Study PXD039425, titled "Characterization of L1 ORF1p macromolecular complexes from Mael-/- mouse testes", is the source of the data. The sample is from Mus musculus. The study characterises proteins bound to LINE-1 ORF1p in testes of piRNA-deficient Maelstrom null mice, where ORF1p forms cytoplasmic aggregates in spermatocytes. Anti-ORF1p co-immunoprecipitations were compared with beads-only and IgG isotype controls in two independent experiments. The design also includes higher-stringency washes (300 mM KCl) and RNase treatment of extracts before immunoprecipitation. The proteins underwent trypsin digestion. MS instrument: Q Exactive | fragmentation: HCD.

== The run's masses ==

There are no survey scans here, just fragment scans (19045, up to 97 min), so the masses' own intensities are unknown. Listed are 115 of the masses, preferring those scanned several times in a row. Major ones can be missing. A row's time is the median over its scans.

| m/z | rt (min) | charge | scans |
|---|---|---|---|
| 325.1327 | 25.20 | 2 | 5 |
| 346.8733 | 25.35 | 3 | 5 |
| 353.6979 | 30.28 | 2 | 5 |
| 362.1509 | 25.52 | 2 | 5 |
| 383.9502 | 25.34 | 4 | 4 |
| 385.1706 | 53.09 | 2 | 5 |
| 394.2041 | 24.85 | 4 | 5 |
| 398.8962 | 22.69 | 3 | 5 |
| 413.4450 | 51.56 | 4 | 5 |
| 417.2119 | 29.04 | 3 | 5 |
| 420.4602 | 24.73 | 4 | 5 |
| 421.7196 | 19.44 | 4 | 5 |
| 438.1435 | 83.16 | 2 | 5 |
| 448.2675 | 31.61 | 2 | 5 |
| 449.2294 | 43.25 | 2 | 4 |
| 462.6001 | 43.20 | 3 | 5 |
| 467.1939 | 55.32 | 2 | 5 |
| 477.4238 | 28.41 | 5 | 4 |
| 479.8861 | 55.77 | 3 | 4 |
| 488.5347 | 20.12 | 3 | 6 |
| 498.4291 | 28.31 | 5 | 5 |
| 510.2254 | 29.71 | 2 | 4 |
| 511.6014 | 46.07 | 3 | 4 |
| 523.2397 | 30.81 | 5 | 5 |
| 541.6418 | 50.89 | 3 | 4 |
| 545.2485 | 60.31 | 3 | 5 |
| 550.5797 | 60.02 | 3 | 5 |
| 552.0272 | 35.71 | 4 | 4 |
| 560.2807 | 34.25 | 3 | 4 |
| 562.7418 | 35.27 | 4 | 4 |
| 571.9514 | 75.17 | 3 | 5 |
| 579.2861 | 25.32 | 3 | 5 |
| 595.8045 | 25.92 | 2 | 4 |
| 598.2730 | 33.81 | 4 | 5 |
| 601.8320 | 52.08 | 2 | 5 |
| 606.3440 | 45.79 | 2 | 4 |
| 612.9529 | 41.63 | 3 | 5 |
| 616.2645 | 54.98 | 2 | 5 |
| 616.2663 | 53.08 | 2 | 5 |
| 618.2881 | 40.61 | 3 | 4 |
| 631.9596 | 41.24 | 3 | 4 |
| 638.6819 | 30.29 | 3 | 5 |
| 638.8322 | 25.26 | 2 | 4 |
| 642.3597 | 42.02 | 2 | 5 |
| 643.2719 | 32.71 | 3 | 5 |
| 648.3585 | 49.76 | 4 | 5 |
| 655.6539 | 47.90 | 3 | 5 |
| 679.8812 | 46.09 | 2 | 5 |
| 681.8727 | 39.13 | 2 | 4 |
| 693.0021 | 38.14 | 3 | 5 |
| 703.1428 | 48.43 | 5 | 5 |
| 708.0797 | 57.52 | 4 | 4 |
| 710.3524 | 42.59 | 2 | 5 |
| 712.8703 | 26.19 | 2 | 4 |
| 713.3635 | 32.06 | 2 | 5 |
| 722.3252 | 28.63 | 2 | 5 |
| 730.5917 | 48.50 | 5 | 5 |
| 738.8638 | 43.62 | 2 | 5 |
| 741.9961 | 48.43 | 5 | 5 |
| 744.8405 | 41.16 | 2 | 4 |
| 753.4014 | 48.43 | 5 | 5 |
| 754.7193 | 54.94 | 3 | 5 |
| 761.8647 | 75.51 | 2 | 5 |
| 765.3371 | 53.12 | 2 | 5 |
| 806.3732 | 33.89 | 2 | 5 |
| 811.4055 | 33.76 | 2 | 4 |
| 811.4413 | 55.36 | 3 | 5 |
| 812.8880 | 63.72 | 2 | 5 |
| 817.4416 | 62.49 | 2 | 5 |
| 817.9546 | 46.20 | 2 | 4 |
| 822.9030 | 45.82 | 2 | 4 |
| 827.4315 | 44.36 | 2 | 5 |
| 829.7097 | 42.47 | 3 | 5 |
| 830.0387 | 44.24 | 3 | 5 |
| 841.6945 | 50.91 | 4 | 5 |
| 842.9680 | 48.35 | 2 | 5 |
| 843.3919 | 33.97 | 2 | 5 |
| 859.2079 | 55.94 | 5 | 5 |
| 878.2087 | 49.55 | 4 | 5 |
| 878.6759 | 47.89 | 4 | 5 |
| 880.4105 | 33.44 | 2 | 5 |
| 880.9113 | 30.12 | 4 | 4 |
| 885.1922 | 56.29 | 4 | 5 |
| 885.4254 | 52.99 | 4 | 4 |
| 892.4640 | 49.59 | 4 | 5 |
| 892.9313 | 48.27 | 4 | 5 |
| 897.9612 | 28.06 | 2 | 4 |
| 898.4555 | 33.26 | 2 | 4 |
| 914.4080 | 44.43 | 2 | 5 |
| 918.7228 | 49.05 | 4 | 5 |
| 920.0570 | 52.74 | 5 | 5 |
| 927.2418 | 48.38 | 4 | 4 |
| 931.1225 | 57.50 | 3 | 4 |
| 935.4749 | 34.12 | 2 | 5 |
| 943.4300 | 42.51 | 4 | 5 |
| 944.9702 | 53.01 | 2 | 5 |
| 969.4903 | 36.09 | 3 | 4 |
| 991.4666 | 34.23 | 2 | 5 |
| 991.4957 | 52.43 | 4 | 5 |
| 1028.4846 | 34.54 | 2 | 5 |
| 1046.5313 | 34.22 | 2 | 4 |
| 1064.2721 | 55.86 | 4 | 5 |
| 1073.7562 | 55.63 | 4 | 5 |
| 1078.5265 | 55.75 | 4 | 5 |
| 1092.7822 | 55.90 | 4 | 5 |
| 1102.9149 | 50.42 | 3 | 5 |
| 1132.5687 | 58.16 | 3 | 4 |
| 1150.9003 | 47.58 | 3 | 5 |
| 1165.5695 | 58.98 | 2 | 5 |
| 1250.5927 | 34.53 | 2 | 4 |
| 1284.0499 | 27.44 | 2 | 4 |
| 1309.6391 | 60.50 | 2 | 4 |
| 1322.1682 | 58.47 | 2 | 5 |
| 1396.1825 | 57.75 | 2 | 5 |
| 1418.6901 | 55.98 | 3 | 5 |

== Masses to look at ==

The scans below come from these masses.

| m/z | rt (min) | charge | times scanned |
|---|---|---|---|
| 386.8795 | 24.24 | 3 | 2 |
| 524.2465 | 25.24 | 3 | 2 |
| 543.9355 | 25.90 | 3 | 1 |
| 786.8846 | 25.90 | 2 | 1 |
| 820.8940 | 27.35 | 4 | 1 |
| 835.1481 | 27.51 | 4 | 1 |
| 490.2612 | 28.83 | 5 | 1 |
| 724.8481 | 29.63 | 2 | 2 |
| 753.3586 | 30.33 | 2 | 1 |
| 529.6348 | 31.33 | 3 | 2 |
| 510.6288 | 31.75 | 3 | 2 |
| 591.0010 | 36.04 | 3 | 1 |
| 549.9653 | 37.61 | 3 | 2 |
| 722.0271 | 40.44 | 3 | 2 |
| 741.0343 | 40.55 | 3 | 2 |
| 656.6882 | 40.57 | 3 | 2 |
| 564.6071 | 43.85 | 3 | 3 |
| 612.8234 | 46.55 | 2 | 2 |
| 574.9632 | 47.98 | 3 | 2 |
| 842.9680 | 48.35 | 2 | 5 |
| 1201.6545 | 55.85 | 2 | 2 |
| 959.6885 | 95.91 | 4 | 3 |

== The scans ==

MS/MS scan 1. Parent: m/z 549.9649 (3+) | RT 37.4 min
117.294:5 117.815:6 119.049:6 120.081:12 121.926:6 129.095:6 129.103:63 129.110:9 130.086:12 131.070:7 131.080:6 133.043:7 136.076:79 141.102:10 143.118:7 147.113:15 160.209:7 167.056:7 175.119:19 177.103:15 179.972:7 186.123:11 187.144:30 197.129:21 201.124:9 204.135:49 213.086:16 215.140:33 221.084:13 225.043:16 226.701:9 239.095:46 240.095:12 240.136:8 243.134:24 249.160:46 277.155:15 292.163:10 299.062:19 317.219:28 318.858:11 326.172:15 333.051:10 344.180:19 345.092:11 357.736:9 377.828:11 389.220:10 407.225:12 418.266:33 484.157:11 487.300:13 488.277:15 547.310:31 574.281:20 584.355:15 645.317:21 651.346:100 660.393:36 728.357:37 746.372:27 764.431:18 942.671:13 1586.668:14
Peptide call: KTQSEATLEIETLGK
Confidence in the match: 0.99
Explained peaks:
117.294 5 unassigned
117.815 6 unassigned
119.049 6 unassigned
120.081 12 unassigned
121.926 6 unassigned
129.095 6 unassigned
129.103 63 y1-18
129.110 9 unassigned
130.086 12 y1-17
131.070 7 unassigned
131.080 6 unassigned
133.043 7 unassigned
136.076 79 unassigned
141.102 10 unassigned
143.118 7 unassigned
147.113 15 y1
160.209 7 unassigned
167.056 7 unassigned
175.119 19 unassigned
177.103 15 unassigned
179.972 7 unassigned
186.123 11 y2-18
187.144 30 unassigned
197.129 21 unassigned
201.124 9 y4-17^2+
204.135 49 y2
213.086 16 unassigned
215.140 33 unassigned
221.084 13 unassigned
225.043 16 unassigned
226.701 9 unassigned
239.095 46 unassigned
240.095 12 unassigned
240.136 8 unassigned
243.134 24 unassigned
249.160 46 unassigned
277.155 15 unassigned
292.163 10 unassigned
299.062 19 unassigned
317.219 28 y3
318.858 11 unassigned
326.172 15 TLE-18 internal
333.051 10 unassigned
344.180 19 TLE internal
345.092 11 unassigned
357.736 9 unassigned
377.828 11 unassigned
389.220 10 unassigned
407.225 12 unassigned
418.266 33 y4
484.157 11 unassigned
487.300 13 unassigned
488.277 15 unassigned
547.310 31 y5
574.281 20 b5
584.355 15 unassigned
645.317 21 b6
651.346 100 unassigned
660.393 36 y6
728.357 37 b7-18
746.372 27 b7
764.431 18 unassigned
942.671 13 unassigned
1586.668 14 unassigned

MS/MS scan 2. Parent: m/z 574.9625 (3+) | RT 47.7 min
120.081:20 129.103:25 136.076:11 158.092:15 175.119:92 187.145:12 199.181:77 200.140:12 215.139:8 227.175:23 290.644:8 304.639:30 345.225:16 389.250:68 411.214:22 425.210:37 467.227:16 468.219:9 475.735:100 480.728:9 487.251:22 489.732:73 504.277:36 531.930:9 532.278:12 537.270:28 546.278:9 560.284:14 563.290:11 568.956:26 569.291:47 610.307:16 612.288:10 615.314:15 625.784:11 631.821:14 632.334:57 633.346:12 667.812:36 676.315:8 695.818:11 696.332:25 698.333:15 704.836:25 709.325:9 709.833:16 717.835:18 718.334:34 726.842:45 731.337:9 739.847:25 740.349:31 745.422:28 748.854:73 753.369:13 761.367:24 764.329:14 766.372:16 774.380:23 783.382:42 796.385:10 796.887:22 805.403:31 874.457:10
Peptide call: ILTQNIQEIQDTIR plus a calcium ion in place of two protons (+37.947 Da), site not determined
Confidence in the match: 0.90
Explained peaks:
120.081 20 unassigned
129.103 25 unassigned
136.076 11 unassigned
158.092 15 y1-17
175.119 92 y1
187.145 12 LT-28 internal
199.181 77 a2
200.140 12 unassigned
215.139 8 LT internal
227.175 23 b2
290.644 8 unassigned
304.639 30 unassigned
345.225 16 unassigned
389.250 68 y3
411.214 22 unassigned
425.210 37 unassigned
467.227 16 unassigned
468.219 9 unassigned
475.735 100 unassigned
480.728 9 unassigned
487.251 22 y4-17
489.732 73 unassigned
504.277 36 y4
531.930 9 unassigned
532.278 12 unassigned
537.270 28 y13^3+
546.278 9 unassigned
560.284 14 unassigned
563.290 11 unassigned
568.956 26 p-18^3+
569.291 47 p-17^3+
610.307 16 unassigned
612.288 10 unassigned
615.314 15 y5-17
625.784 11 y10-17^2+
631.821 14 unassigned
632.334 57 y5
633.346 12 unassigned
667.812 36 unassigned
676.315 8 unassigned
695.818 11 unassigned
696.332 25 unassigned
698.333 15 y11^2+
704.836 25 unassigned
709.325 9 unassigned
709.833 16 unassigned
717.835 18 unassigned
718.334 34 unassigned
726.842 45 unassigned
731.337 9 unassigned
739.847 25 y12-18^2+
740.349 31 y12-17^2+
745.422 28 y6
748.854 73 y12^2+
753.369 13 unassigned
761.367 24 unassigned
764.329 14 unassigned
766.372 16 unassigned
774.380 23 unassigned
783.382 42 unassigned
796.385 10 y13-18^2+
796.887 22 y13-17^2+
805.403 31 y13^2+
874.457 10 unassigned

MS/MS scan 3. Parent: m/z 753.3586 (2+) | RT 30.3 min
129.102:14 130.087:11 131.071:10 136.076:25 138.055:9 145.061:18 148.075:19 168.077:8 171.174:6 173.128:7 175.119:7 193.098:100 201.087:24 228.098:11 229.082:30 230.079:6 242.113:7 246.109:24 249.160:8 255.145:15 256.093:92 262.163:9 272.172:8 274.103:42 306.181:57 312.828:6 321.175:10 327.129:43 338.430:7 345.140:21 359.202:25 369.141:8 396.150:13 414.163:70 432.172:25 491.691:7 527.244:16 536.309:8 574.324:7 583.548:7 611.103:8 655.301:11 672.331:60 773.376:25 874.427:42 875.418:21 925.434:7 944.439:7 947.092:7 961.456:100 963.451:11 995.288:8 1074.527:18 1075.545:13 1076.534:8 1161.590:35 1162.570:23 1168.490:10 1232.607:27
Peptide call: [+57.0215]-DTASLSTTPSESPR
Confidence in the match: 0.70
Explained peaks:
129.102 14 unassigned
130.087 11 unassigned
131.071 10 unassigned
136.076 25 unassigned
138.055 9 unassigned
145.061 18 a1
148.075 19 unassigned
168.077 8 unassigned
171.174 6 unassigned
173.128 7 unassigned
175.119 7 y1
193.098 100 unassigned
201.087 24 unassigned
228.098 11 unassigned
229.082 30 unassigned
230.079 6 unassigned
242.113 7 unassigned
246.109 24 a2
249.160 8 unassigned
255.145 15 y2-17
256.093 92 b2-18
262.163 9 unassigned
272.172 8 y2
274.103 42 b2
306.181 57 unassigned
312.828 6 unassigned
321.175 10 unassigned
327.129 43 b3-18
338.430 7 unassigned
345.140 21 b3
359.202 25 y3
369.141 8 unassigned
396.150 13 unassigned
414.163 70 b4-18
432.172 25 b4
491.691 7 unassigned
527.244 16 b5-18
536.309 8 unassigned
574.324 7 unassigned
583.548 7 unassigned
611.103 8 unassigned
655.301 11 y6-17
672.331 60 y6
773.376 25 y7
874.427 42 y8
875.418 21 unassigned
925.434 7 unassigned
944.439 7 y9-17
947.092 7 unassigned
961.456 100 y9
963.451 11 unassigned
995.288 8 unassigned
1074.527 18 y10
1075.545 13 unassigned
1076.534 8 unassigned
1161.590 35 unassigned
1162.570 23 unassigned
1168.490 10 unassigned
1232.607 27 y12

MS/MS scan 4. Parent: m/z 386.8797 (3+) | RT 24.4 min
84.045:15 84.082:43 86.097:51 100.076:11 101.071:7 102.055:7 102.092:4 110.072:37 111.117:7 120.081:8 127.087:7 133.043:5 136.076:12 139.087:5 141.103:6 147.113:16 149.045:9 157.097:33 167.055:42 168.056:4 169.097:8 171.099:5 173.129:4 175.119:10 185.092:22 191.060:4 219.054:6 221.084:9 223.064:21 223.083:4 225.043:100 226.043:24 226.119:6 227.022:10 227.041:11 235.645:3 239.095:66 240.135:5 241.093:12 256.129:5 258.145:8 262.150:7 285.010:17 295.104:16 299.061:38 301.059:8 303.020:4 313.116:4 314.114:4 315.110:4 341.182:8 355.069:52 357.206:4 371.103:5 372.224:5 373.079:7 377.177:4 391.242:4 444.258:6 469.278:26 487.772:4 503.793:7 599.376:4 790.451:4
Peptide call: SPSPALHPPQK
Confidence in the match: 0.99
Explained peaks:
84.045 15 Imm-Q-17
84.082 43 Imm-K-17
86.097 51 Imm-L/I
100.076 11 unassigned
101.071 7 Imm-Q
102.055 7 unassigned
102.092 4 unassigned
110.072 37 Imm-H
111.117 7 unassigned
120.081 8 unassigned
127.087 7 unassigned
133.043 5 unassigned
136.076 12 unassigned
139.087 5 unassigned
141.103 6 unassigned
147.113 16 y1
149.045 9 unassigned
157.097 33 a2
167.055 42 unassigned
168.056 4 unassigned
169.097 8 unassigned
171.099 5 unassigned
173.129 4 unassigned
175.119 10 unassigned
185.092 22 b2
191.060 4 unassigned
219.054 6 unassigned
221.084 9 unassigned
223.064 21 unassigned
223.083 4 unassigned
225.043 100 unassigned
226.043 24 unassigned
226.119 6 unassigned
227.022 10 unassigned
227.041 11 unassigned
235.645 3 unassigned
239.095 66 unassigned
240.135 5 unassigned
241.093 12 unassigned
256.129 5 SPA internal
258.145 8 y2-17
262.150 7 unassigned
285.010 17 unassigned
295.104 16 unassigned
299.061 38 unassigned
301.059 8 unassigned
303.020 4 unassigned
313.116 4 unassigned
314.114 4 unassigned
315.110 4 unassigned
341.182 8 unassigned
355.069 52 unassigned
357.206 4 unassigned
371.103 5 unassigned
372.224 5 y3
373.079 7 unassigned
377.177 4 unassigned
391.242 4 unassigned
444.258 6 y8^2+
469.278 26 y4
487.772 4 y9^2+
503.793 7 unassigned
599.376 4 unassigned
790.451 4 y7

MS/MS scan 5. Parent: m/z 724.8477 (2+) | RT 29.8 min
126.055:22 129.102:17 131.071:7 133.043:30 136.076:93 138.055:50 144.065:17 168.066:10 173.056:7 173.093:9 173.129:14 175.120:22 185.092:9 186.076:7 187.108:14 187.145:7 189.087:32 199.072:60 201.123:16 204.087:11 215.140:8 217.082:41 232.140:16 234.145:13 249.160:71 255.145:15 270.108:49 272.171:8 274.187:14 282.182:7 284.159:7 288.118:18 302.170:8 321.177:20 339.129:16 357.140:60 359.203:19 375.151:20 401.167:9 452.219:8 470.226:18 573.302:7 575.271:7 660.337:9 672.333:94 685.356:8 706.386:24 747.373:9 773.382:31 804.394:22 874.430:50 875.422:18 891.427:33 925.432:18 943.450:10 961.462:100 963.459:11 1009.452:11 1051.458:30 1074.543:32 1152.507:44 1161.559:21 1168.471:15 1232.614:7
Peptide call: DTASLSTTPSESPR
Confidence in the match: 0.99
Explained peaks:
126.055 22 unassigned
129.102 17 unassigned
131.071 7 unassigned
133.043 30 unassigned
136.076 93 unassigned
138.055 50 unassigned
144.065 17 unassigned
168.066 10 unassigned
173.056 7 unassigned
173.093 9 TA internal
173.129 14 SL-28 internal
175.120 22 y1
185.092 9 PS internal
186.076 7 unassigned
187.108 14 unassigned
187.145 7 unassigned
189.087 32 a2
199.072 60 b2-18
201.123 16 SL internal
204.087 11 unassigned
215.140 8 unassigned
217.082 41 b2
232.140 16 unassigned
234.145 13 unassigned
249.160 71 unassigned
255.145 15 y2-17
270.108 49 b3-18
272.171 8 y2
274.187 14 unassigned
282.182 7 unassigned
284.159 7 LST-18 internal
288.118 18 b3
302.170 8 LST internal
321.177 20 unassigned
339.129 16 unassigned
357.140 60 b4-18
359.203 19 y3
375.151 20 b4
401.167 9 PSES internal
452.219 8 unassigned
470.226 18 b5-18
573.302 7 unassigned
575.271 7 b6
660.337 9 unassigned
672.333 94 y6
685.356 8 unassigned
706.386 24 unassigned
747.373 9 unassigned
773.382 31 y7
804.394 22 unassigned
874.430 50 b9
875.422 18 unassigned
891.427 33 unassigned
925.432 18 unassigned
943.450 10 b10-18
961.462 100 b10
963.459 11 unassigned
1009.452 11 unassigned
1051.458 30 unassigned
1074.543 32 y10
1152.507 44 unassigned
1161.559 21 y11
1168.471 15 unassigned
1232.614 7 y12

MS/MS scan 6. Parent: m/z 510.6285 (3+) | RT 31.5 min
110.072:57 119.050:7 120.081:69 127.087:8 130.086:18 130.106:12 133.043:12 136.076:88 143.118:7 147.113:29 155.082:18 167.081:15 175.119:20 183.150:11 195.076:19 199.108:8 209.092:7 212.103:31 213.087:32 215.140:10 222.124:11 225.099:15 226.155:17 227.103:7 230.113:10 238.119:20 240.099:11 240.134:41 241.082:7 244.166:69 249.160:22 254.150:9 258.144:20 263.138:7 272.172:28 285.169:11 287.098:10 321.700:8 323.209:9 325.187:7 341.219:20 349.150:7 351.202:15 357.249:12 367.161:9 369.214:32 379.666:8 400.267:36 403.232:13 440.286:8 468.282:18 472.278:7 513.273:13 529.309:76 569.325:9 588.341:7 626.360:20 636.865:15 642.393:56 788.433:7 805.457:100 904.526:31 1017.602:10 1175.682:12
Peptide call: KEPGTLVYIEKPR
Confidence in the match: 0.99
Explained peaks:
110.072 57 unassigned
119.050 7 unassigned
120.081 69 unassigned
127.087 8 PG-28 internal
130.086 18 unassigned
130.106 12 unassigned
133.043 12 unassigned
136.076 88 Imm-Y
143.118 7 unassigned
147.113 29 unassigned
155.082 18 PG internal
167.081 15 unassigned
175.119 20 y1
183.150 11 unassigned
195.076 19 unassigned
199.108 8 EP-28 internal
209.092 7 EP-18 internal
212.103 31 unassigned
213.087 32 unassigned
215.140 10 TL internal
222.124 11 unassigned
225.099 15 unassigned
226.155 17 KP internal
227.103 7 EP internal
230.113 10 unassigned
238.119 20 unassigned
240.099 11 unassigned
240.134 41 b2-18
241.082 7 unassigned
244.166 69 unassigned
249.160 22 unassigned
254.150 9 unassigned
258.144 20 b2
263.138 7 VY internal
272.172 28 y2
285.169 11 unassigned
287.098 10 unassigned
321.700 8 y5^2+
323.209 9 unassigned
325.187 7 unassigned
341.219 20 unassigned
349.150 7 unassigned
351.202 15 unassigned
357.249 12 unassigned
367.161 9 unassigned
369.214 32 PGTL internal
379.666 8 unassigned
400.267 36 y3
403.232 13 y6^2+
440.286 8 unassigned
468.282 18 IEKP internal
472.278 7 unassigned
513.273 13 b5
529.309 76 y4
569.325 9 unassigned
588.341 7 y10^2+
626.360 20 unassigned
636.865 15 y11^2+
642.393 56 y5
788.433 7 y6-17
805.457 100 y6
904.526 31 y7
1017.602 10 y8
1175.682 12 y10

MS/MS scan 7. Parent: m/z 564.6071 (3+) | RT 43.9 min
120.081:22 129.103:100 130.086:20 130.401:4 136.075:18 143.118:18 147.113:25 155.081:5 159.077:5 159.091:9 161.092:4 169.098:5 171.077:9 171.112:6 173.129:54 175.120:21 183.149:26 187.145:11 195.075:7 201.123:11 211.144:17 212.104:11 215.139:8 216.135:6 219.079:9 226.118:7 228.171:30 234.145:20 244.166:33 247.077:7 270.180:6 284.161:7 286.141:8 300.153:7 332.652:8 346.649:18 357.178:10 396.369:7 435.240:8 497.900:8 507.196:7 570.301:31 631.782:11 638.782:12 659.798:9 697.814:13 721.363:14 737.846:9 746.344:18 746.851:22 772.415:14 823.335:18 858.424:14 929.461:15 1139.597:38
Peptide call: SIPNLEMPPASSPVSK plus a potassium ion in place of a proton (+37.956 Da), site not determined
Confidence in the match: 0.40
Explained peaks:
120.081 22 unassigned
129.103 100 y1-18
130.086 20 y1-17
130.401 4 unassigned
136.075 18 unassigned
143.118 18 unassigned
147.113 25 y1
155.081 5 unassigned
159.077 5 unassigned
159.091 9 unassigned
161.092 4 unassigned
169.098 5 unassigned
171.077 9 unassigned
171.112 6 unassigned
173.129 54 a2
175.120 21 unassigned
183.149 26 unassigned
187.145 11 unassigned
195.075 7 unassigned
201.123 11 b2
211.144 17 unassigned
212.104 11 unassigned
215.139 8 unassigned
216.135 6 y2-18
219.079 9 unassigned
226.118 7 unassigned
228.171 30 unassigned
234.145 20 y2
244.166 33 unassigned
247.077 7 unassigned
270.180 6 a3
284.161 7 SPV internal
286.141 8 unassigned
300.153 7 unassigned
332.652 8 unassigned
346.649 18 unassigned
357.178 10 unassigned
396.369 7 unassigned
435.240 8 y9^2+
497.900 8 y14^3+
507.196 7 unassigned
570.301 31 unassigned
631.782 11 unassigned
638.782 12 unassigned
659.798 9 unassigned
697.814 13 y13^2+
721.363 14 unassigned
737.846 9 y14-17^2+
746.344 18 y14^2+
746.851 22 y14^2+ 13C
772.415 14 y8
823.335 18 b7
858.424 14 unassigned
929.461 15 unassigned
1139.597 38 unassigned

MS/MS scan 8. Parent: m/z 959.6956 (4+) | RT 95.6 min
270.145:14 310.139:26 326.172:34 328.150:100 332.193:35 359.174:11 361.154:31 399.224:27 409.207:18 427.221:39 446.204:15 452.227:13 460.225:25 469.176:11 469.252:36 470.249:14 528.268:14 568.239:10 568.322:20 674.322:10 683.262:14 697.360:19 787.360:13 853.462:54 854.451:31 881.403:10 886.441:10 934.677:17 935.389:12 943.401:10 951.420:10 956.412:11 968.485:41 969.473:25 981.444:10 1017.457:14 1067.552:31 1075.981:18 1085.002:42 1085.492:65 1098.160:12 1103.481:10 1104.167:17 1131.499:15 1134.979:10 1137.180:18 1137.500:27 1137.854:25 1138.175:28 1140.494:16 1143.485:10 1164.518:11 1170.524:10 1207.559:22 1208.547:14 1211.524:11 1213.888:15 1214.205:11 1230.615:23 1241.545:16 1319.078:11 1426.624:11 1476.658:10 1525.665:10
Peptide call: TPEVTC[+57.0215]VVVDVSHEDPEVQFNWYVDGVEVHNAK and a potassium ion in place of a proton (+37.956 Da), position not fixed by the fragments
Confidence in the match: 0.40
Explained peaks:
270.145 14 unassigned
310.139 26 b3-18
326.172 34 PEV internal
328.150 100 b3
332.193 35 y3
359.174 11 C[+57.0215]VV internal
361.154 31 VTC[+57.0215] internal
399.224 27 a4
409.207 18 b4-18
427.221 39 b4
446.204 15 unassigned
452.227 13 y4-17
460.225 25 VTC[+57.0215]V internal
469.176 11 unassigned
469.252 36 y4
470.249 14 unassigned
528.268 14 b5
568.239 10 unassigned
568.322 20 y5
674.322 10 unassigned
683.262 14 unassigned
697.360 19 y6
787.360 13 b7
853.462 54 y8
854.451 31 unassigned
881.403 10 unassigned
886.441 10 b8
934.677 17 unassigned
935.389 12 unassigned
943.401 10 unassigned
951.420 10 unassigned
956.412 11 unassigned
968.485 41 y9
969.473 25 unassigned
981.444 10 unassigned
1017.457 14 unassigned
1067.552 31 y10
1075.981 18 y18-18^2+
1085.002 42 y18^2+
1085.492 65 unassigned
1098.160 12 unassigned
1103.481 10 unassigned
1104.167 17 unassigned
1131.499 15 unassigned
1134.979 10 unassigned
1137.180 18 y29^3+
1137.500 27 unassigned
1137.854 25 unassigned
1138.175 28 unassigned
1140.494 16 unassigned
1143.485 10 unassigned
1164.518 11 unassigned
1170.524 10 unassigned
1207.559 22 unassigned
1208.547 14 unassigned
1211.524 11 unassigned
1213.888 15 unassigned
1214.205 11 unassigned
1230.615 23 y11
1241.545 16 unassigned
1319.078 11 y22^2+
1426.624 11 unassigned
1476.658 10 unassigned
1525.665 10 unassigned

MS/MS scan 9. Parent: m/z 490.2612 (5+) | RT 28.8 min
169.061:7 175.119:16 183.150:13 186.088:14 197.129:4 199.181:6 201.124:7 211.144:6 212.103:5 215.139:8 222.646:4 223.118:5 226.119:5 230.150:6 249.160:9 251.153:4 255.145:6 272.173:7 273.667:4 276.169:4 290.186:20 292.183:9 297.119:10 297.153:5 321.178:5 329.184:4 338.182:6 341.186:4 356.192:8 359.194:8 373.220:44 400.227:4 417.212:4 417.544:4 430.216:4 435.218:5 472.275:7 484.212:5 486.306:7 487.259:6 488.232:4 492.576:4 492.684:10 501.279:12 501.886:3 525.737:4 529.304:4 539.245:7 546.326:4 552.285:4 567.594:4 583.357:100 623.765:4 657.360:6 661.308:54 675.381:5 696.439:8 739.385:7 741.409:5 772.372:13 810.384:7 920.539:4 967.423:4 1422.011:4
Peptide call: TKEIGQQGQENADKSHIPLPTR
Confidence in the match: 0.99
Explained peaks:
169.061 7 unassigned
175.119 16 y1
183.150 13 IP-28 internal
186.088 14 GQ internal
197.129 4 unassigned
199.181 6 unassigned
201.124 7 unassigned
211.144 6 IP internal
212.103 5 unassigned
215.139 8 unassigned
222.646 4 unassigned
223.118 5 unassigned
226.119 5 unassigned
230.150 6 b2
249.160 9 unassigned
251.153 4 HI internal
255.145 6 unassigned
272.173 7 unassigned
273.667 4 unassigned
276.169 4 y2
290.186 20 unassigned
292.183 9 y5^2+
297.119 10 unassigned
297.153 5 unassigned
321.178 5 unassigned
329.184 4 b6^2+
338.182 6 SHI internal
341.186 4 b3-18
356.192 8 y3-17
359.194 8 b3
373.220 44 y3
400.227 4 unassigned
417.212 4 unassigned
417.544 4 unassigned
430.216 4 unassigned
435.218 5 unassigned
472.275 7 b4
484.212 5 unassigned
486.306 7 y4
487.259 6 unassigned
488.232 4 unassigned
492.576 4 unassigned
492.684 10 unassigned
501.279 12 unassigned
501.886 3 unassigned
525.737 4 unassigned
529.304 4 b5
539.245 7 unassigned
546.326 4 unassigned
552.285 4 unassigned
567.594 4 unassigned
583.357 100 y5
623.765 4 unassigned
657.360 6 b6
661.308 54 unassigned
675.381 5 unassigned
696.439 8 y6
739.385 7 y13^2+
741.409 5 unassigned
772.372 13 unassigned
810.384 7 unassigned
920.539 4 y8
967.423 4 unassigned
1422.011 4 unassigned

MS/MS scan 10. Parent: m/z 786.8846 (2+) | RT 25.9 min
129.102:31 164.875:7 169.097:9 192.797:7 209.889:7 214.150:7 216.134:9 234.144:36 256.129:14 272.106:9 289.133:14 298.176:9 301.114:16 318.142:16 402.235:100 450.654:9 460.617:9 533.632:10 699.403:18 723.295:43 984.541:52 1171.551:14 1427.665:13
Peptide call: AGGDC[+57.0215]KPTSPSLPASK
Confidence in the match: 0.90
Explained peaks:
129.102 31 y1-18
164.875 7 unassigned
169.097 9 PA internal
192.797 7 unassigned
209.889 7 unassigned
214.150 7 unassigned
216.134 9 y2-18
234.144 36 y2
256.129 14 PAS internal
272.106 9 unassigned
289.133 14 C[+57.0215]K internal
298.176 9 PSL internal
301.114 16 b4
318.142 16 unassigned
402.235 100 y4
450.654 9 unassigned
460.617 9 unassigned
533.632 10 unassigned
699.403 18 y7
723.295 43 unassigned
984.541 52 y10
1171.551 14 b12
1427.665 13 y14-17

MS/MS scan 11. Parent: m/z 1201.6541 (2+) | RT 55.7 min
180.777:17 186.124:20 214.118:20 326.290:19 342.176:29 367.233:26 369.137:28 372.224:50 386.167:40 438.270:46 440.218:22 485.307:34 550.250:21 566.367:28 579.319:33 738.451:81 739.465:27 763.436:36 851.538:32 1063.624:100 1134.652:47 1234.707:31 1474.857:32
Peptide call: NVQEQSLEAGLVAPDLPGVLAPGK
Confidence in the match: 0.90
Explained peaks:
180.777 17 unassigned
186.124 20 a2
214.118 20 b2
326.290 19 unassigned
342.176 29 b3
367.233 26 LPGV internal
369.137 28 unassigned
372.224 50 y4
386.167 40 QEQ internal
438.270 46 PGVLA internal
440.218 22 unassigned
485.307 34 y5
550.250 21 unassigned
566.367 28 unassigned
579.319 33 unassigned
738.451 81 y8
739.465 27 unassigned
763.436 36 unassigned
851.538 32 y9
1063.624 100 y11
1134.652 47 y12
1234.707 31 unassigned
1474.857 32 y16

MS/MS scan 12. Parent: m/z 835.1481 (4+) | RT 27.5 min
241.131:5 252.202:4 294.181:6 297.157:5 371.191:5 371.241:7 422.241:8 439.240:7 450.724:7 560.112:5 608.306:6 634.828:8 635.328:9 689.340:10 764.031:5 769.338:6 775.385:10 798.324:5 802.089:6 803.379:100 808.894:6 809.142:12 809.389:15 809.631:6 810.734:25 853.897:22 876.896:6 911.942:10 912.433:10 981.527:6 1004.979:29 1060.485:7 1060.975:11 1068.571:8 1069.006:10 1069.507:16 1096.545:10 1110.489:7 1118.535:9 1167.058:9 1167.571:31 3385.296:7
Peptide call: [+57.0215]-RPQYSNPPVQGEVMENADNQGAGEQGRPVR
Confidence in the match: 0.40
Explained peaks:
241.131 5 unassigned
252.202 4 unassigned
294.181 6 PPV internal
297.157 5 unassigned
371.191 5 unassigned
371.241 7 y3
422.241 8 PPVQ internal
439.240 7 b3
450.724 7 b7^2+
560.112 5 unassigned
608.306 6 PPVQGE internal
634.828 8 y12^2+
635.328 9 y12^2+ 13C
689.340 10 b5
764.031 5 unassigned
769.338 6 unassigned
775.385 10 a6
798.324 5 unassigned
802.089 6 unassigned
803.379 100 b6
808.894 6 unassigned
809.142 12 unassigned
809.389 15 unassigned
809.631 6 unassigned
810.734 25 unassigned
853.897 22 unassigned
876.896 6 b15-17^2+
911.942 10 unassigned
912.433 10 unassigned
981.527 6 unassigned
1004.979 29 unassigned
1060.485 7 unassigned
1060.975 11 unassigned
1068.571 8 unassigned
1069.006 10 unassigned
1069.507 16 unassigned
1096.545 10 b9
1110.489 7 unassigned
1118.535 9 unassigned
1167.058 9 unassigned
1167.571 31 unassigned
3385.296 7 unassigned

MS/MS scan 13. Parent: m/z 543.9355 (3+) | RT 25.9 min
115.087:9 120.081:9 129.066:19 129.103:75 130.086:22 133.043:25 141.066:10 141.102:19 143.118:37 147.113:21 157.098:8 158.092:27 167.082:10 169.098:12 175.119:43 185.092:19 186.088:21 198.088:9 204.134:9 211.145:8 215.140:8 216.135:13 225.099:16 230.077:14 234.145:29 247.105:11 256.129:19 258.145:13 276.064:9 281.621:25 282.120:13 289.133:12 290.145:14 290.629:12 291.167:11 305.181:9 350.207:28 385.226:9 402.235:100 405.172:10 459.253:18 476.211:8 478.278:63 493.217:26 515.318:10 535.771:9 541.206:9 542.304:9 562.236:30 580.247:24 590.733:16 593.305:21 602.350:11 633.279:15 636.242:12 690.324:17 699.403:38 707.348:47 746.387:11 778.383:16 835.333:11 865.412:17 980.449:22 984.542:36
Relative to scan 10, this peptide measures about 57.03 Da heavier. The peaks in common include scan 10's y2, y4, y7 and y10.
Peptide call: [+57.0215]-AGGDC[+57.0215]KPTSPSLPASK
Confidence in the match: 0.60
Also possible: AGGDC[+57.0215]K[+57.0215]PTSPSLPASK (confidence 0.10)
Too few site-determining ions to place the modification firmly.
Explained peaks, assuming the first:
115.087 9 unassigned
120.081 9 unassigned
129.066 19 b1
129.103 75 y1-18
130.086 22 y1-17
133.043 25 Imm-C(cam)
141.066 10 unassigned
141.102 19 unassigned
143.118 37 unassigned
147.113 21 y1
157.098 8 unassigned
158.092 27 a2
167.082 10 unassigned
169.098 12 unassigned
175.119 43 unassigned
185.092 19 unassigned
186.088 21 b2
198.088 9 unassigned
204.134 9 unassigned
211.145 8 unassigned
215.140 8 unassigned
216.135 13 y2-18
225.099 16 b3-18
230.077 14 GGD internal
234.145 29 y2
247.105 11 unassigned
256.129 19 PAS internal
258.145 13 unassigned
276.064 9 unassigned
281.621 25 unassigned
282.120 13 unassigned
289.133 12 unassigned
290.145 14 unassigned
290.629 12 unassigned
291.167 11 unassigned
305.181 9 y3
350.207 28 y7^2+
385.226 9 unassigned
402.235 100 y4
405.172 10 unassigned
459.253 18 unassigned
476.211 8 unassigned
478.278 63 unassigned
493.217 26 unassigned
515.318 10 y5
535.771 9 unassigned
541.206 9 unassigned
542.304 9 unassigned
562.236 30 unassigned
580.247 24 unassigned
590.733 16 unassigned
593.305 21 unassigned
602.350 11 y6
633.279 15 unassigned
636.242 12 unassigned
690.324 17 b14-17^2+
699.403 38 y7
707.348 47 unassigned
746.387 11 unassigned
778.383 16 unassigned
835.333 11 unassigned
865.412 17 unassigned
980.449 22 unassigned
984.542 36 y10

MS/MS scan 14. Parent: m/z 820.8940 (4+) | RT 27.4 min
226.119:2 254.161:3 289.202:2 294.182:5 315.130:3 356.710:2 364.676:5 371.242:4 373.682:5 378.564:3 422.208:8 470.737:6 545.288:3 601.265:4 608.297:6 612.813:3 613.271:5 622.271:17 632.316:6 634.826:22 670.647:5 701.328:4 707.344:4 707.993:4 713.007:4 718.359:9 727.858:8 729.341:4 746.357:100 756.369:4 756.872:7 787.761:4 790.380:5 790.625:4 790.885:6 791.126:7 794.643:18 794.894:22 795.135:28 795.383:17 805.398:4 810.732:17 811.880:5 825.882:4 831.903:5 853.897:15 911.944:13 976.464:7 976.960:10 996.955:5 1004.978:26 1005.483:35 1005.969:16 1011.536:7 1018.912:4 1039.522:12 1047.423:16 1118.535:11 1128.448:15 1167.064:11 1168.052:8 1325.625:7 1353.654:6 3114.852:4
Peptide call: RPQYSNPPVQGEVMENADNQGAGEQGRPVR
Confidence in the match: 0.90
Explained peaks:
226.119 2 unassigned
254.161 3 b2
289.202 2 unassigned
294.182 5 PPV internal
315.130 3 QGE internal
356.710 2 y6^2+
364.676 5 b6-18^2+
371.242 4 y3
373.682 5 b6^2+
378.564 3 unassigned
422.208 8 b7^2+
470.737 6 b8^2+
545.288 3 b4
601.265 4 unassigned
608.297 6 unassigned
612.813 3 b11^2+
613.271 5 unassigned
622.271 17 unassigned
632.316 6 b5
634.826 22 y12^2+
670.647 5 unassigned
701.328 4 unassigned
707.344 4 unassigned
707.993 4 unassigned
713.007 4 unassigned
718.359 9 b13-17^2+
727.858 8 y14^2+
729.341 4 b6-17
746.357 100 b6
756.369 4 unassigned
756.872 7 unassigned
787.761 4 unassigned
790.380 5 unassigned
790.625 4 unassigned
790.885 6 unassigned
791.126 7 unassigned
794.643 18 unassigned
794.894 22 unassigned
795.135 28 unassigned
795.383 17 unassigned
805.398 4 unassigned
810.732 17 unassigned
811.880 5 unassigned
825.882 4 unassigned
831.903 5 unassigned
853.897 15 unassigned
911.944 13 unassigned
976.464 7 unassigned
976.960 10 unassigned
996.955 5 unassigned
1004.978 26 unassigned
1005.483 35 unassigned
1005.969 16 unassigned
1011.536 7 a9
1018.912 4 unassigned
1039.522 12 b9
1047.423 16 unassigned
1118.535 11 unassigned
1128.448 15 unassigned
1167.064 11 unassigned
1168.052 8 unassigned
1325.625 7 unassigned
1353.654 6 b12
3114.852 4 unassigned

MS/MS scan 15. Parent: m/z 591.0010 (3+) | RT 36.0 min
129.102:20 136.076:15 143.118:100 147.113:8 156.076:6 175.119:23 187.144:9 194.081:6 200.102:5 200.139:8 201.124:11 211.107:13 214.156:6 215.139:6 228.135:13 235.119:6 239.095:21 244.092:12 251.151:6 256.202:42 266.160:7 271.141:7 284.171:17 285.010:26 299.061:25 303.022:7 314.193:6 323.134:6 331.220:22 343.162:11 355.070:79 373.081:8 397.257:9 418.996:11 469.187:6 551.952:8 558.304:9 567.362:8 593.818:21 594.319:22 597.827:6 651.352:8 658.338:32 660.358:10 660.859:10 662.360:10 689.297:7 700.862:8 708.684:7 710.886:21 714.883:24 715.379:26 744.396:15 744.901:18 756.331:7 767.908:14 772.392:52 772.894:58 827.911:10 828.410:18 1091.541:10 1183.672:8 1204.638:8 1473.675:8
Peptide call: [+57.0215]-ILPAHGQSETIGILHK
Confidence in the match: 0.35
Explained peaks:
129.102 20 y1-18
136.076 15 unassigned
143.118 100 a1
147.113 8 y1
156.076 6 unassigned
175.119 23 unassigned
187.144 9 unassigned
194.081 6 unassigned
200.102 5 unassigned
200.139 8 unassigned
201.124 11 unassigned
211.107 13 unassigned
214.156 6 unassigned
215.139 6 unassigned
228.135 13 unassigned
235.119 6 unassigned
239.095 21 unassigned
244.092 12 unassigned
251.151 6 unassigned
256.202 42 a2
266.160 7 y2-18
271.141 7 unassigned
284.171 17 y2
285.010 26 unassigned
299.061 25 unassigned
303.022 7 unassigned
314.193 6 unassigned
323.134 6 unassigned
331.220 22 unassigned
343.162 11 unassigned
355.070 79 unassigned
373.081 8 unassigned
397.257 9 y3
418.996 11 unassigned
469.187 6 unassigned
551.952 8 unassigned
558.304 9 unassigned
567.362 8 y5
593.818 21 b11-18^2+
594.319 22 b11-18^2+ 13C
597.827 6 unassigned
651.352 8 y12-18^2+
658.338 32 unassigned
660.358 10 y12^2+
660.859 10 y12^2+ 13C
662.360 10 unassigned
689.297 7 unassigned
700.862 8 unassigned
708.684 7 unassigned
710.886 21 unassigned
714.883 24 unassigned
715.379 26 unassigned
744.396 15 y14^2+
744.901 18 y14^2+ 13C
756.331 7 unassigned
767.908 14 unassigned
772.392 52 unassigned
772.894 58 unassigned
827.911 10 unassigned
828.410 18 unassigned
1091.541 10 b10
1183.672 8 unassigned
1204.638 8 b11
1473.675 8 unassigned

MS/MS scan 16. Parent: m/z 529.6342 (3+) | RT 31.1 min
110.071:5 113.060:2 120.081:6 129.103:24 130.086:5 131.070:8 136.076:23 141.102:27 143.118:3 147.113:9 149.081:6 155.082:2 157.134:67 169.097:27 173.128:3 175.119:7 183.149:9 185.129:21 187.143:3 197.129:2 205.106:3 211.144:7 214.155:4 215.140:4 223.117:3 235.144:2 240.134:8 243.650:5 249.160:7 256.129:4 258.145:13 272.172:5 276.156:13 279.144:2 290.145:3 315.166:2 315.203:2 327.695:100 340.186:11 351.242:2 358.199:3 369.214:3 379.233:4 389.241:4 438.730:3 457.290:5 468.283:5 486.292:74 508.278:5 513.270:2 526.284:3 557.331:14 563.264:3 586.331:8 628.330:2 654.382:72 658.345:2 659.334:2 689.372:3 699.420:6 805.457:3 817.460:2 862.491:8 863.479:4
Relative to scan 6, the neutral mass is about 57.02 Da heavier. The peaks in common include that scan's b2, b5, y1 and y2. Moved by the same mass: that scan's y3 to 457.290, y4 to 586.331, y5 to 699.420, y6 to 862.491.
Peptide call: KEPGTLVYIEK[+57.0215]PR
Confidence in the match: 0.75
Explained peaks:
110.071 5 unassigned
113.060 2 unassigned
120.081 6 unassigned
129.103 24 unassigned
130.086 5 unassigned
131.070 8 unassigned
136.076 23 Imm-Y
141.102 27 unassigned
143.118 3 unassigned
147.113 9 unassigned
149.081 6 unassigned
155.082 2 unassigned
157.134 67 unassigned
169.097 27 b3-18^2+
173.128 3 unassigned
175.119 7 y1
183.149 9 unassigned
185.129 21 unassigned
187.143 3 unassigned
197.129 2 unassigned
205.106 3 unassigned
211.144 7 unassigned
214.155 4 unassigned
215.140 4 unassigned
223.117 3 unassigned
235.144 2 unassigned
240.134 8 b2-18
243.650 5 unassigned
249.160 7 unassigned
256.129 4 unassigned
258.145 13 b2
272.172 5 y2
276.156 13 unassigned
279.144 2 unassigned
290.145 3 unassigned
315.166 2 unassigned
315.203 2 unassigned
327.695 100 unassigned
340.186 11 unassigned
351.242 2 unassigned
358.199 3 unassigned
369.214 3 unassigned
379.233 4 unassigned
389.241 4 unassigned
438.730 3 unassigned
457.290 5 y3
468.283 5 unassigned
486.292 74 unassigned
508.278 5 unassigned
513.270 2 b5
526.284 3 unassigned
557.331 14 unassigned
563.264 3 unassigned
586.331 8 y4
628.330 2 unassigned
654.382 72 unassigned
658.345 2 unassigned
659.334 2 unassigned
689.372 3 unassigned
699.420 6 y5
805.457 3 unassigned
817.460 2 unassigned
862.491 8 y6
863.479 4 unassigned

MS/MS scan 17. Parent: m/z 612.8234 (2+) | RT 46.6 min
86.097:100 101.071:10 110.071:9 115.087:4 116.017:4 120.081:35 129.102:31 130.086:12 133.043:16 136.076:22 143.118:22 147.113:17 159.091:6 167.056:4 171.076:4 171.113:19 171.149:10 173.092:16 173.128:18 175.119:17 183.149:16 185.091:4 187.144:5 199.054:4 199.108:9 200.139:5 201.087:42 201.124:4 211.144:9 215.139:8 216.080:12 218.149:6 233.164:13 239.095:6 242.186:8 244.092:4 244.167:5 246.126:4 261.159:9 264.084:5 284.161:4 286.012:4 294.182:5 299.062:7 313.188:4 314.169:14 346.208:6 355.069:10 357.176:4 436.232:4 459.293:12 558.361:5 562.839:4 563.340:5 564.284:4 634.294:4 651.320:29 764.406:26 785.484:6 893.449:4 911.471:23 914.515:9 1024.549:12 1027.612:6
Peptide call: AEIFLSQFNR
Confidence in the match: 0.99
Explained peaks:
86.097 100 Imm-L/I
101.071 10 Imm-Q
110.071 9 unassigned
115.087 4 unassigned
116.017 4 unassigned
120.081 35 Imm-F
129.102 31 unassigned
130.086 12 unassigned
133.043 16 unassigned
136.076 22 unassigned
143.118 22 unassigned
147.113 17 unassigned
159.091 6 unassigned
167.056 4 unassigned
171.076 4 unassigned
171.113 19 unassigned
171.149 10 unassigned
173.092 16 a2
173.128 18 LS-28 internal
175.119 17 y1
183.149 16 unassigned
185.091 4 unassigned
187.144 5 unassigned
199.054 4 unassigned
199.108 9 unassigned
200.139 5 unassigned
201.087 42 b2
201.124 4 LS internal
211.144 9 unassigned
215.139 8 unassigned
216.080 12 unassigned
218.149 6 unassigned
233.164 13 IF-28 internal
239.095 6 unassigned
242.186 8 unassigned
244.092 4 unassigned
244.167 5 unassigned
246.126 4 unassigned
261.159 9 IF internal
264.084 5 unassigned
284.161 4 unassigned
286.012 4 unassigned
294.182 5 unassigned
299.062 7 unassigned
313.188 4 unassigned
314.169 14 b3
346.208 6 unassigned
355.069 10 unassigned
357.176 4 unassigned
436.232 4 y3
459.293 12 unassigned
558.361 5 unassigned
562.839 4 unassigned
563.340 5 unassigned
564.284 4 y4
634.294 4 y5-17
651.320 29 y5
764.406 26 y6
785.484 6 unassigned
893.449 4 y7-18
911.471 23 y7
914.515 9 unassigned
1024.549 12 y8
1027.612 6 unassigned

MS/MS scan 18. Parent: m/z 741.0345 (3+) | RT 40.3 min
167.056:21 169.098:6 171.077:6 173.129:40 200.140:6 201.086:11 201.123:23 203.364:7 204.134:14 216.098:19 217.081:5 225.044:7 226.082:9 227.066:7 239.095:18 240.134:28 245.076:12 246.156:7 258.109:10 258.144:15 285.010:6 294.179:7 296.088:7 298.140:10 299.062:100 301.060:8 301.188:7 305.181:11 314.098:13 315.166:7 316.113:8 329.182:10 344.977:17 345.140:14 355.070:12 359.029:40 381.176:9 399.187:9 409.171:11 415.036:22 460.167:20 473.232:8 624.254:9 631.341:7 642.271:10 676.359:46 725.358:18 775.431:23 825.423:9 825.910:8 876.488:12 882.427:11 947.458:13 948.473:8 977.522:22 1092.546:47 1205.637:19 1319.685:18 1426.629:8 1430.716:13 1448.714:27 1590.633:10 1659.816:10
Peptide call: unassigned

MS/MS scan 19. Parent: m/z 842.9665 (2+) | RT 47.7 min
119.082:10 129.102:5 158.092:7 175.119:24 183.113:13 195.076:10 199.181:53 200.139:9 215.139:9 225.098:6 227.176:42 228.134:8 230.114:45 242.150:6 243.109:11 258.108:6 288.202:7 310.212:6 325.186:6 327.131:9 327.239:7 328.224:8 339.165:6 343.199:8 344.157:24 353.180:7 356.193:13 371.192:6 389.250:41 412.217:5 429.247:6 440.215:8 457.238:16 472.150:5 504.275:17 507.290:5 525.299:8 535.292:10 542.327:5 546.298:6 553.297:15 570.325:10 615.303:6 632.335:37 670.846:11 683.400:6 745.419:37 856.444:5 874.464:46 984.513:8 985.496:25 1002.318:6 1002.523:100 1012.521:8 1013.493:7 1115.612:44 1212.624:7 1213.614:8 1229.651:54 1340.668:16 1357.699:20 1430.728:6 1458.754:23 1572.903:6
Compared with scan 2, the neutral mass is about 37.95 Da lighter. The peaks in common include that scan's b2, y1, y3, y4, y5 and y6.
Peptide call: ILTQNIQEIQDTIR
Confidence in the match: 0.99
Explained peaks:
119.082 10 unassigned
129.102 5 unassigned
158.092 7 y1-17
175.119 24 y1
183.113 13 unassigned
195.076 10 unassigned
199.181 53 a2
200.139 9 NI-28 internal
215.139 9 LT internal
225.098 6 unassigned
227.176 42 b2
228.134 8 NI internal
230.114 45 TQ internal
242.150 6 IQ internal
243.109 11 QN internal
258.108 6 QE internal
288.202 7 y2
310.212 6 b3-18
325.186 6 LTQ-18 internal
327.131 9 unassigned
327.239 7 unassigned
328.224 8 b3
339.165 6 unassigned
343.199 8 LTQ internal
344.157 24 TQN internal
353.180 7 IQE-18 internal
356.193 13 QNI internal
371.192 6 IQE internal
389.250 41 y3
412.217 5 unassigned
429.247 6 unassigned
440.215 8 unassigned
457.238 16 LTQN internal
472.150 5 unassigned
504.275 17 y4
507.290 5 unassigned
525.299 8 unassigned
535.292 10 unassigned
542.327 5 a5
546.298 6 unassigned
553.297 15 b5-17
570.325 10 b5
615.303 6 y5-17
632.335 37 y5
670.846 11 y11-17^2+
683.400 6 unassigned
745.419 37 y6
856.444 5 y7-18
874.464 46 y7
984.513 8 y8-18
985.496 25 y8-17
1002.318 6 unassigned
1002.523 100 y8
1012.521 8 unassigned
1013.493 7 unassigned
1115.612 44 y9
1212.624 7 y10-17
1213.614 8 unassigned
1229.651 54 y10
1340.668 16 y11-17
1357.699 20 y11
1430.728 6 unassigned
1458.754 23 y12
1572.903 6 unassigned

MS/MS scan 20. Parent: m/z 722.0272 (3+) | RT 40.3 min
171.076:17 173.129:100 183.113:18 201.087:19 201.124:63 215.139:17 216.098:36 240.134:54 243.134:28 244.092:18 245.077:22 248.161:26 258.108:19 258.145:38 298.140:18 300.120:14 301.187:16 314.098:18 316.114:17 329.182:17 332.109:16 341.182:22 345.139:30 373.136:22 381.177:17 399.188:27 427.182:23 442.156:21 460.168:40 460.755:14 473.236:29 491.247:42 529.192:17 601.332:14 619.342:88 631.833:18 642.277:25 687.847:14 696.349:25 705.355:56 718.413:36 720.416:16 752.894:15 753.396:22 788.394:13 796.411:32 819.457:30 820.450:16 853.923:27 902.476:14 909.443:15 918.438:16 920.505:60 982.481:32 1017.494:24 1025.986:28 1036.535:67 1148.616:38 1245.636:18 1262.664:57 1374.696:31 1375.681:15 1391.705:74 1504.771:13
Peptide call: ISGAEDSIENIDTTVKENTK
Confidence in the match: 0.99
Explained peaks:
171.076 17 unassigned
173.129 100 a2
183.113 18 b2-18
201.087 19 AE internal
201.124 63 b2
215.139 17 IE-28 internal
216.098 36 NT internal
240.134 54 b3-18
243.134 28 IE internal
244.092 18 EN internal
245.077 22 ED internal
248.161 26 y2
258.108 19 GAE internal
258.145 38 b3
298.140 18 unassigned
300.120 14 unassigned
301.187 16 a4
314.098 18 EDS-18 internal
316.114 17 AED internal
329.182 17 b4
332.109 16 EDS internal
341.182 22 unassigned
345.139 30 ENT internal
373.136 22 GAED internal
381.177 17 unassigned
399.188 27 unassigned
427.182 23 unassigned
442.156 21 unassigned
460.168 40 unassigned
460.755 14 y8^2+
473.236 29 y4-18
491.247 42 y4
529.192 17 unassigned
601.332 14 y5-18
619.342 88 y5
631.833 18 y11^2+
642.277 25 b7-18
687.847 14 y12-17^2+
696.349 25 y12^2+
705.355 56 unassigned
718.413 36 y6
720.416 16 unassigned
752.894 15 y13^2+
753.396 22 y13^2+ 13C
788.394 13 unassigned
796.411 32 y14^2+
819.457 30 y7
820.450 16 unassigned
853.923 27 y15^2+
902.476 14 unassigned
909.443 15 y16-18^2+
918.438 16 y16^2+
920.505 60 y8
982.481 32 y18^2+
1017.494 24 y19-17^2+
1025.986 28 y19^2+
1036.535 67 unassigned
1148.616 38 y10
1245.636 18 y11-17
1262.664 57 y11
1374.696 31 y12-17
1375.681 15 unassigned
1391.705 74 y12
1504.771 13 y13

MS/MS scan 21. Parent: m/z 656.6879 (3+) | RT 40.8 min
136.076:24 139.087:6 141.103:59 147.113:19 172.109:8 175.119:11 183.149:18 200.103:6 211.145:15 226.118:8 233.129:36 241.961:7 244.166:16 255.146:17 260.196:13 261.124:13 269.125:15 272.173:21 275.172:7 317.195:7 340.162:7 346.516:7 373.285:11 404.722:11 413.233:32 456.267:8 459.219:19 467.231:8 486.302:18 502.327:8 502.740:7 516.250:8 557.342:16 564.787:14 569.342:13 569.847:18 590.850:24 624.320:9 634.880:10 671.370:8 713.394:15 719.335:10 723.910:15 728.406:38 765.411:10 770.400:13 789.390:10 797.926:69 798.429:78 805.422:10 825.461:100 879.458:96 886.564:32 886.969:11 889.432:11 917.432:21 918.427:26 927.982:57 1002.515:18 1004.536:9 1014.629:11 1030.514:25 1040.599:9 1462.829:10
Peptide call: IPYGGSRPMAIPGNATIPR
Confidence in the match: 0.99
Explained peaks:
136.076 24 Imm-Y
139.087 6 unassigned
141.103 59 unassigned
147.113 19 unassigned
172.109 8 unassigned
175.119 11 y1
183.149 18 a2
200.103 6 unassigned
211.145 15 b2
226.118 8 unassigned
233.129 36 PY-28 internal
241.961 7 unassigned
244.166 16 unassigned
255.146 17 y2-17
260.196 13 unassigned
261.124 13 PY internal
269.125 15 PGN internal
272.173 21 y2
275.172 7 unassigned
317.195 7 unassigned
340.162 7 PGNA internal
346.516 7 unassigned
373.285 11 unassigned
404.722 11 y8-17^2+
413.233 32 y8^2+
456.267 8 unassigned
459.219 19 unassigned
467.231 8 unassigned
486.302 18 y4
502.327 8 unassigned
502.740 7 unassigned
516.250 8 unassigned
557.342 16 y5
564.787 14 unassigned
569.342 13 unassigned
569.847 18 unassigned
590.850 24 unassigned
624.320 9 unassigned
634.880 10 unassigned
671.370 8 unassigned
713.394 15 unassigned
719.335 10 unassigned
723.910 15 unassigned
728.406 38 y7
765.411 10 unassigned
770.400 13 unassigned
789.390 10 unassigned
797.926 69 y16^2+
798.429 78 y16^2+ 13C
805.422 10 unassigned
825.461 100 y8
879.458 96 y17^2+
886.564 32 unassigned
886.969 11 unassigned
889.432 11 unassigned
917.432 21 unassigned
918.427 26 unassigned
927.982 57 y18^2+
1002.515 18 a10
1004.536 9 unassigned
1014.629 11 unassigned
1030.514 25 b10
1040.599 9 unassigned
1462.829 10 unassigned

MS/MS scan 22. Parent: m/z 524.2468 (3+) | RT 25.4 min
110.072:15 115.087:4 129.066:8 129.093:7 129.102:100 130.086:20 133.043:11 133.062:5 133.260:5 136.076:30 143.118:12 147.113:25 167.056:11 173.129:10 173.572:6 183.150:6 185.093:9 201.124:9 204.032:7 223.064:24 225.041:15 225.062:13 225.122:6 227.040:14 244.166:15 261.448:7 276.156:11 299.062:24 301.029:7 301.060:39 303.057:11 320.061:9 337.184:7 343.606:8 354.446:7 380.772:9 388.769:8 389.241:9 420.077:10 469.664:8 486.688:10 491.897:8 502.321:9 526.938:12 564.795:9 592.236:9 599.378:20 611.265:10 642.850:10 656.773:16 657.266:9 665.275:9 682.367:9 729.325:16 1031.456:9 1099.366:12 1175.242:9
Peptide call: LKEC[+57.0215]C[+57.0215]DKPLLEK and a calcium ion in place of two protons (+37.947 Da), position not fixed by the fragments
Confidence in the match: 0.90
Explained peaks:
110.072 15 unassigned
115.087 4 unassigned
129.066 8 unassigned
129.093 7 unassigned
129.102 100 y1-18
130.086 20 y1-17
133.043 11 Imm-C(cam)
133.062 5 unassigned
133.260 5 unassigned
136.076 30 unassigned
143.118 12 unassigned
147.113 25 y1
167.056 11 unassigned
173.129 10 unassigned
173.572 6 unassigned
183.150 6 unassigned
185.093 9 unassigned
201.124 9 unassigned
204.032 7 unassigned
223.064 24 unassigned
225.041 15 unassigned
225.062 13 unassigned
225.122 6 unassigned
227.040 14 unassigned
244.166 15 unassigned
261.448 7 unassigned
276.156 11 y2
299.062 24 unassigned
301.029 7 unassigned
301.060 39 unassigned
303.057 11 unassigned
320.061 9 unassigned
337.184 7 unassigned
343.606 8 unassigned
354.446 7 unassigned
380.772 9 unassigned
388.769 8 unassigned
389.241 9 y3
420.077 10 unassigned
469.664 8 unassigned
486.688 10 b7^2+
491.897 8 unassigned
502.321 9 y4
526.938 12 unassigned
564.795 9 unassigned
592.236 9 unassigned
599.378 20 y5
611.265 10 unassigned
642.850 10 unassigned
656.773 16 y10-17^2+
657.266 9 unassigned
665.275 9 y10^2+
682.367 9 unassigned
729.325 16 y11^2+
1031.456 9 unassigned
1099.366 12 unassigned
1175.242 9 unassigned

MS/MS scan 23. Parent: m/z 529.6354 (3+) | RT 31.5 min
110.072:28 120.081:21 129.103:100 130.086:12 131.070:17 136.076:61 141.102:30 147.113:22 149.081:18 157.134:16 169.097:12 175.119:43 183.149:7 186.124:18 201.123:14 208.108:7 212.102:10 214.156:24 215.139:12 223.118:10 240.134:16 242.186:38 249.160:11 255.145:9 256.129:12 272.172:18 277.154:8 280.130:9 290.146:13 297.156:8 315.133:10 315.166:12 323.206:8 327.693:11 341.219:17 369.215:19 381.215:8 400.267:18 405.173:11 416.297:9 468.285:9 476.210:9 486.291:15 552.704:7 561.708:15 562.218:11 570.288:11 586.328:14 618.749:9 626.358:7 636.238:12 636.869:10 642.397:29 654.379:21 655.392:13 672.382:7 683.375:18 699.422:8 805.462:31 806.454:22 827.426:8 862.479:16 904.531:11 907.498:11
Against scan 6, this peptide measures about 57.02 Da heavier. The peaks in common include scan 6's y1, y2, y3, y5, y6, y7 and y11^2+. Moved by the same mass: scan 6's b2 to 315.166, b5 to 570.288.
Peptide call: [+57.0215]-KEPGTLVYIEKPR
Confidence in the match: 0.50
Also possible: K[+57.0215]EPGTLVYIEKPR (confidence 0.15); KE[+57.0215]PGTLVYIEKPR (confidence 0.10)
Too few site-determining ions to place the modification firmly.
Explained peaks, assuming the first:
110.072 28 unassigned
120.081 21 unassigned
129.103 100 unassigned
130.086 12 unassigned
131.070 17 unassigned
136.076 61 Imm-Y
141.102 30 unassigned
147.113 22 unassigned
149.081 18 b2-18^2+
157.134 16 unassigned
169.097 12 unassigned
175.119 43 y1
183.149 7 unassigned
186.124 18 b1
201.123 14 unassigned
208.108 7 unassigned
212.102 10 unassigned
214.156 24 unassigned
215.139 12 unassigned
223.118 10 unassigned
240.134 16 unassigned
242.186 38 unassigned
249.160 11 unassigned
255.145 9 y2-17
256.129 12 PGT internal
272.172 18 y2
277.154 8 unassigned
280.130 9 unassigned
290.146 13 unassigned
297.156 8 b2-18
315.133 10 unassigned
315.166 12 b2
323.206 8 unassigned
327.693 11 unassigned
341.219 17 unassigned
369.215 19 PGTL internal
381.215 8 unassigned
400.267 18 y3
405.173 11 unassigned
416.297 9 unassigned
468.285 9 IEKP internal
476.210 9 unassigned
486.291 15 unassigned
552.704 7 unassigned
561.708 15 unassigned
562.218 11 unassigned
570.288 11 b5
586.328 14 unassigned
618.749 9 unassigned
626.358 7 unassigned
636.238 12 unassigned
636.869 10 y11^2+
642.397 29 y5
654.379 21 unassigned
655.392 13 unassigned
672.382 7 unassigned
683.375 18 b6
699.422 8 unassigned
805.462 31 y6
806.454 22 unassigned
827.426 8 unassigned
862.479 16 unassigned
904.531 11 y7
907.498 11 unassigned

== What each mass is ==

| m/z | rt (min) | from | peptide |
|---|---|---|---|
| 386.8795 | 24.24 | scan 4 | SPSPALHPPQK |
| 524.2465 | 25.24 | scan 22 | LKEC[+57.0215]C[+57.0215]DKPLLEK with a calcium ion in place of two protons (+37.947 Da) (unlocalised) |
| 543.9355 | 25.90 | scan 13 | [+57.0215]-AGGDC[+57.0215]KPTSPSLPASK (uncertain) |
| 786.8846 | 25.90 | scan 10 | AGGDC[+57.0215]KPTSPSLPASK |
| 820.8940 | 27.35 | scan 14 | RPQYSNPPVQGEVMENADNQGAGEQGRPVR |
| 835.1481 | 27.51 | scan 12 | [+57.0215]-RPQYSNPPVQGEVMENADNQGAGEQGRPVR (only a guess) |
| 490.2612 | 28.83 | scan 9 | TKEIGQQGQENADKSHIPLPTR |
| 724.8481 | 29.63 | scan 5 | DTASLSTTPSESPR |
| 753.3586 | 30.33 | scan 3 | [+57.0215]-DTASLSTTPSESPR (uncertain) |
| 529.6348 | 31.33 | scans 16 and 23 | KEPGTLVYIEK[+57.0215]PR (uncertain) |
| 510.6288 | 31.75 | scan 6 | KEPGTLVYIEKPR |
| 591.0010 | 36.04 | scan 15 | [+57.0215]-ILPAHGQSETIGILHK (only a guess) |
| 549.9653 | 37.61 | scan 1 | KTQSEATLEIETLGK |
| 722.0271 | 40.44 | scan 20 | ISGAEDSIENIDTTVKENTK |
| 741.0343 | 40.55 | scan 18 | no label |
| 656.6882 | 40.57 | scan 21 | IPYGGSRPMAIPGNATIPR |
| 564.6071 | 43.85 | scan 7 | SIPNLEMPPASSPVSK plus a potassium ion in place of a proton (+37.956 Da), site not determined (only a guess) |
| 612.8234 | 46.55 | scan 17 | AEIFLSQFNR |
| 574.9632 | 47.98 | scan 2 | ILTQNIQEIQDTIR, carrying a calcium ion in place of two protons (+37.947 Da) at an undetermined site |
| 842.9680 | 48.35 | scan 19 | ILTQNIQEIQDTIR |
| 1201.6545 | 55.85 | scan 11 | NVQEQSLEAGLVAPDLPGVLAPGK |
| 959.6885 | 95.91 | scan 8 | TPEVTC[+57.0215]VVVDVSHEDPEVQFNWYVDGVEVHNAK with a potassium ion in place of a proton (+37.956 Da) (unlocalised) (only a guess) |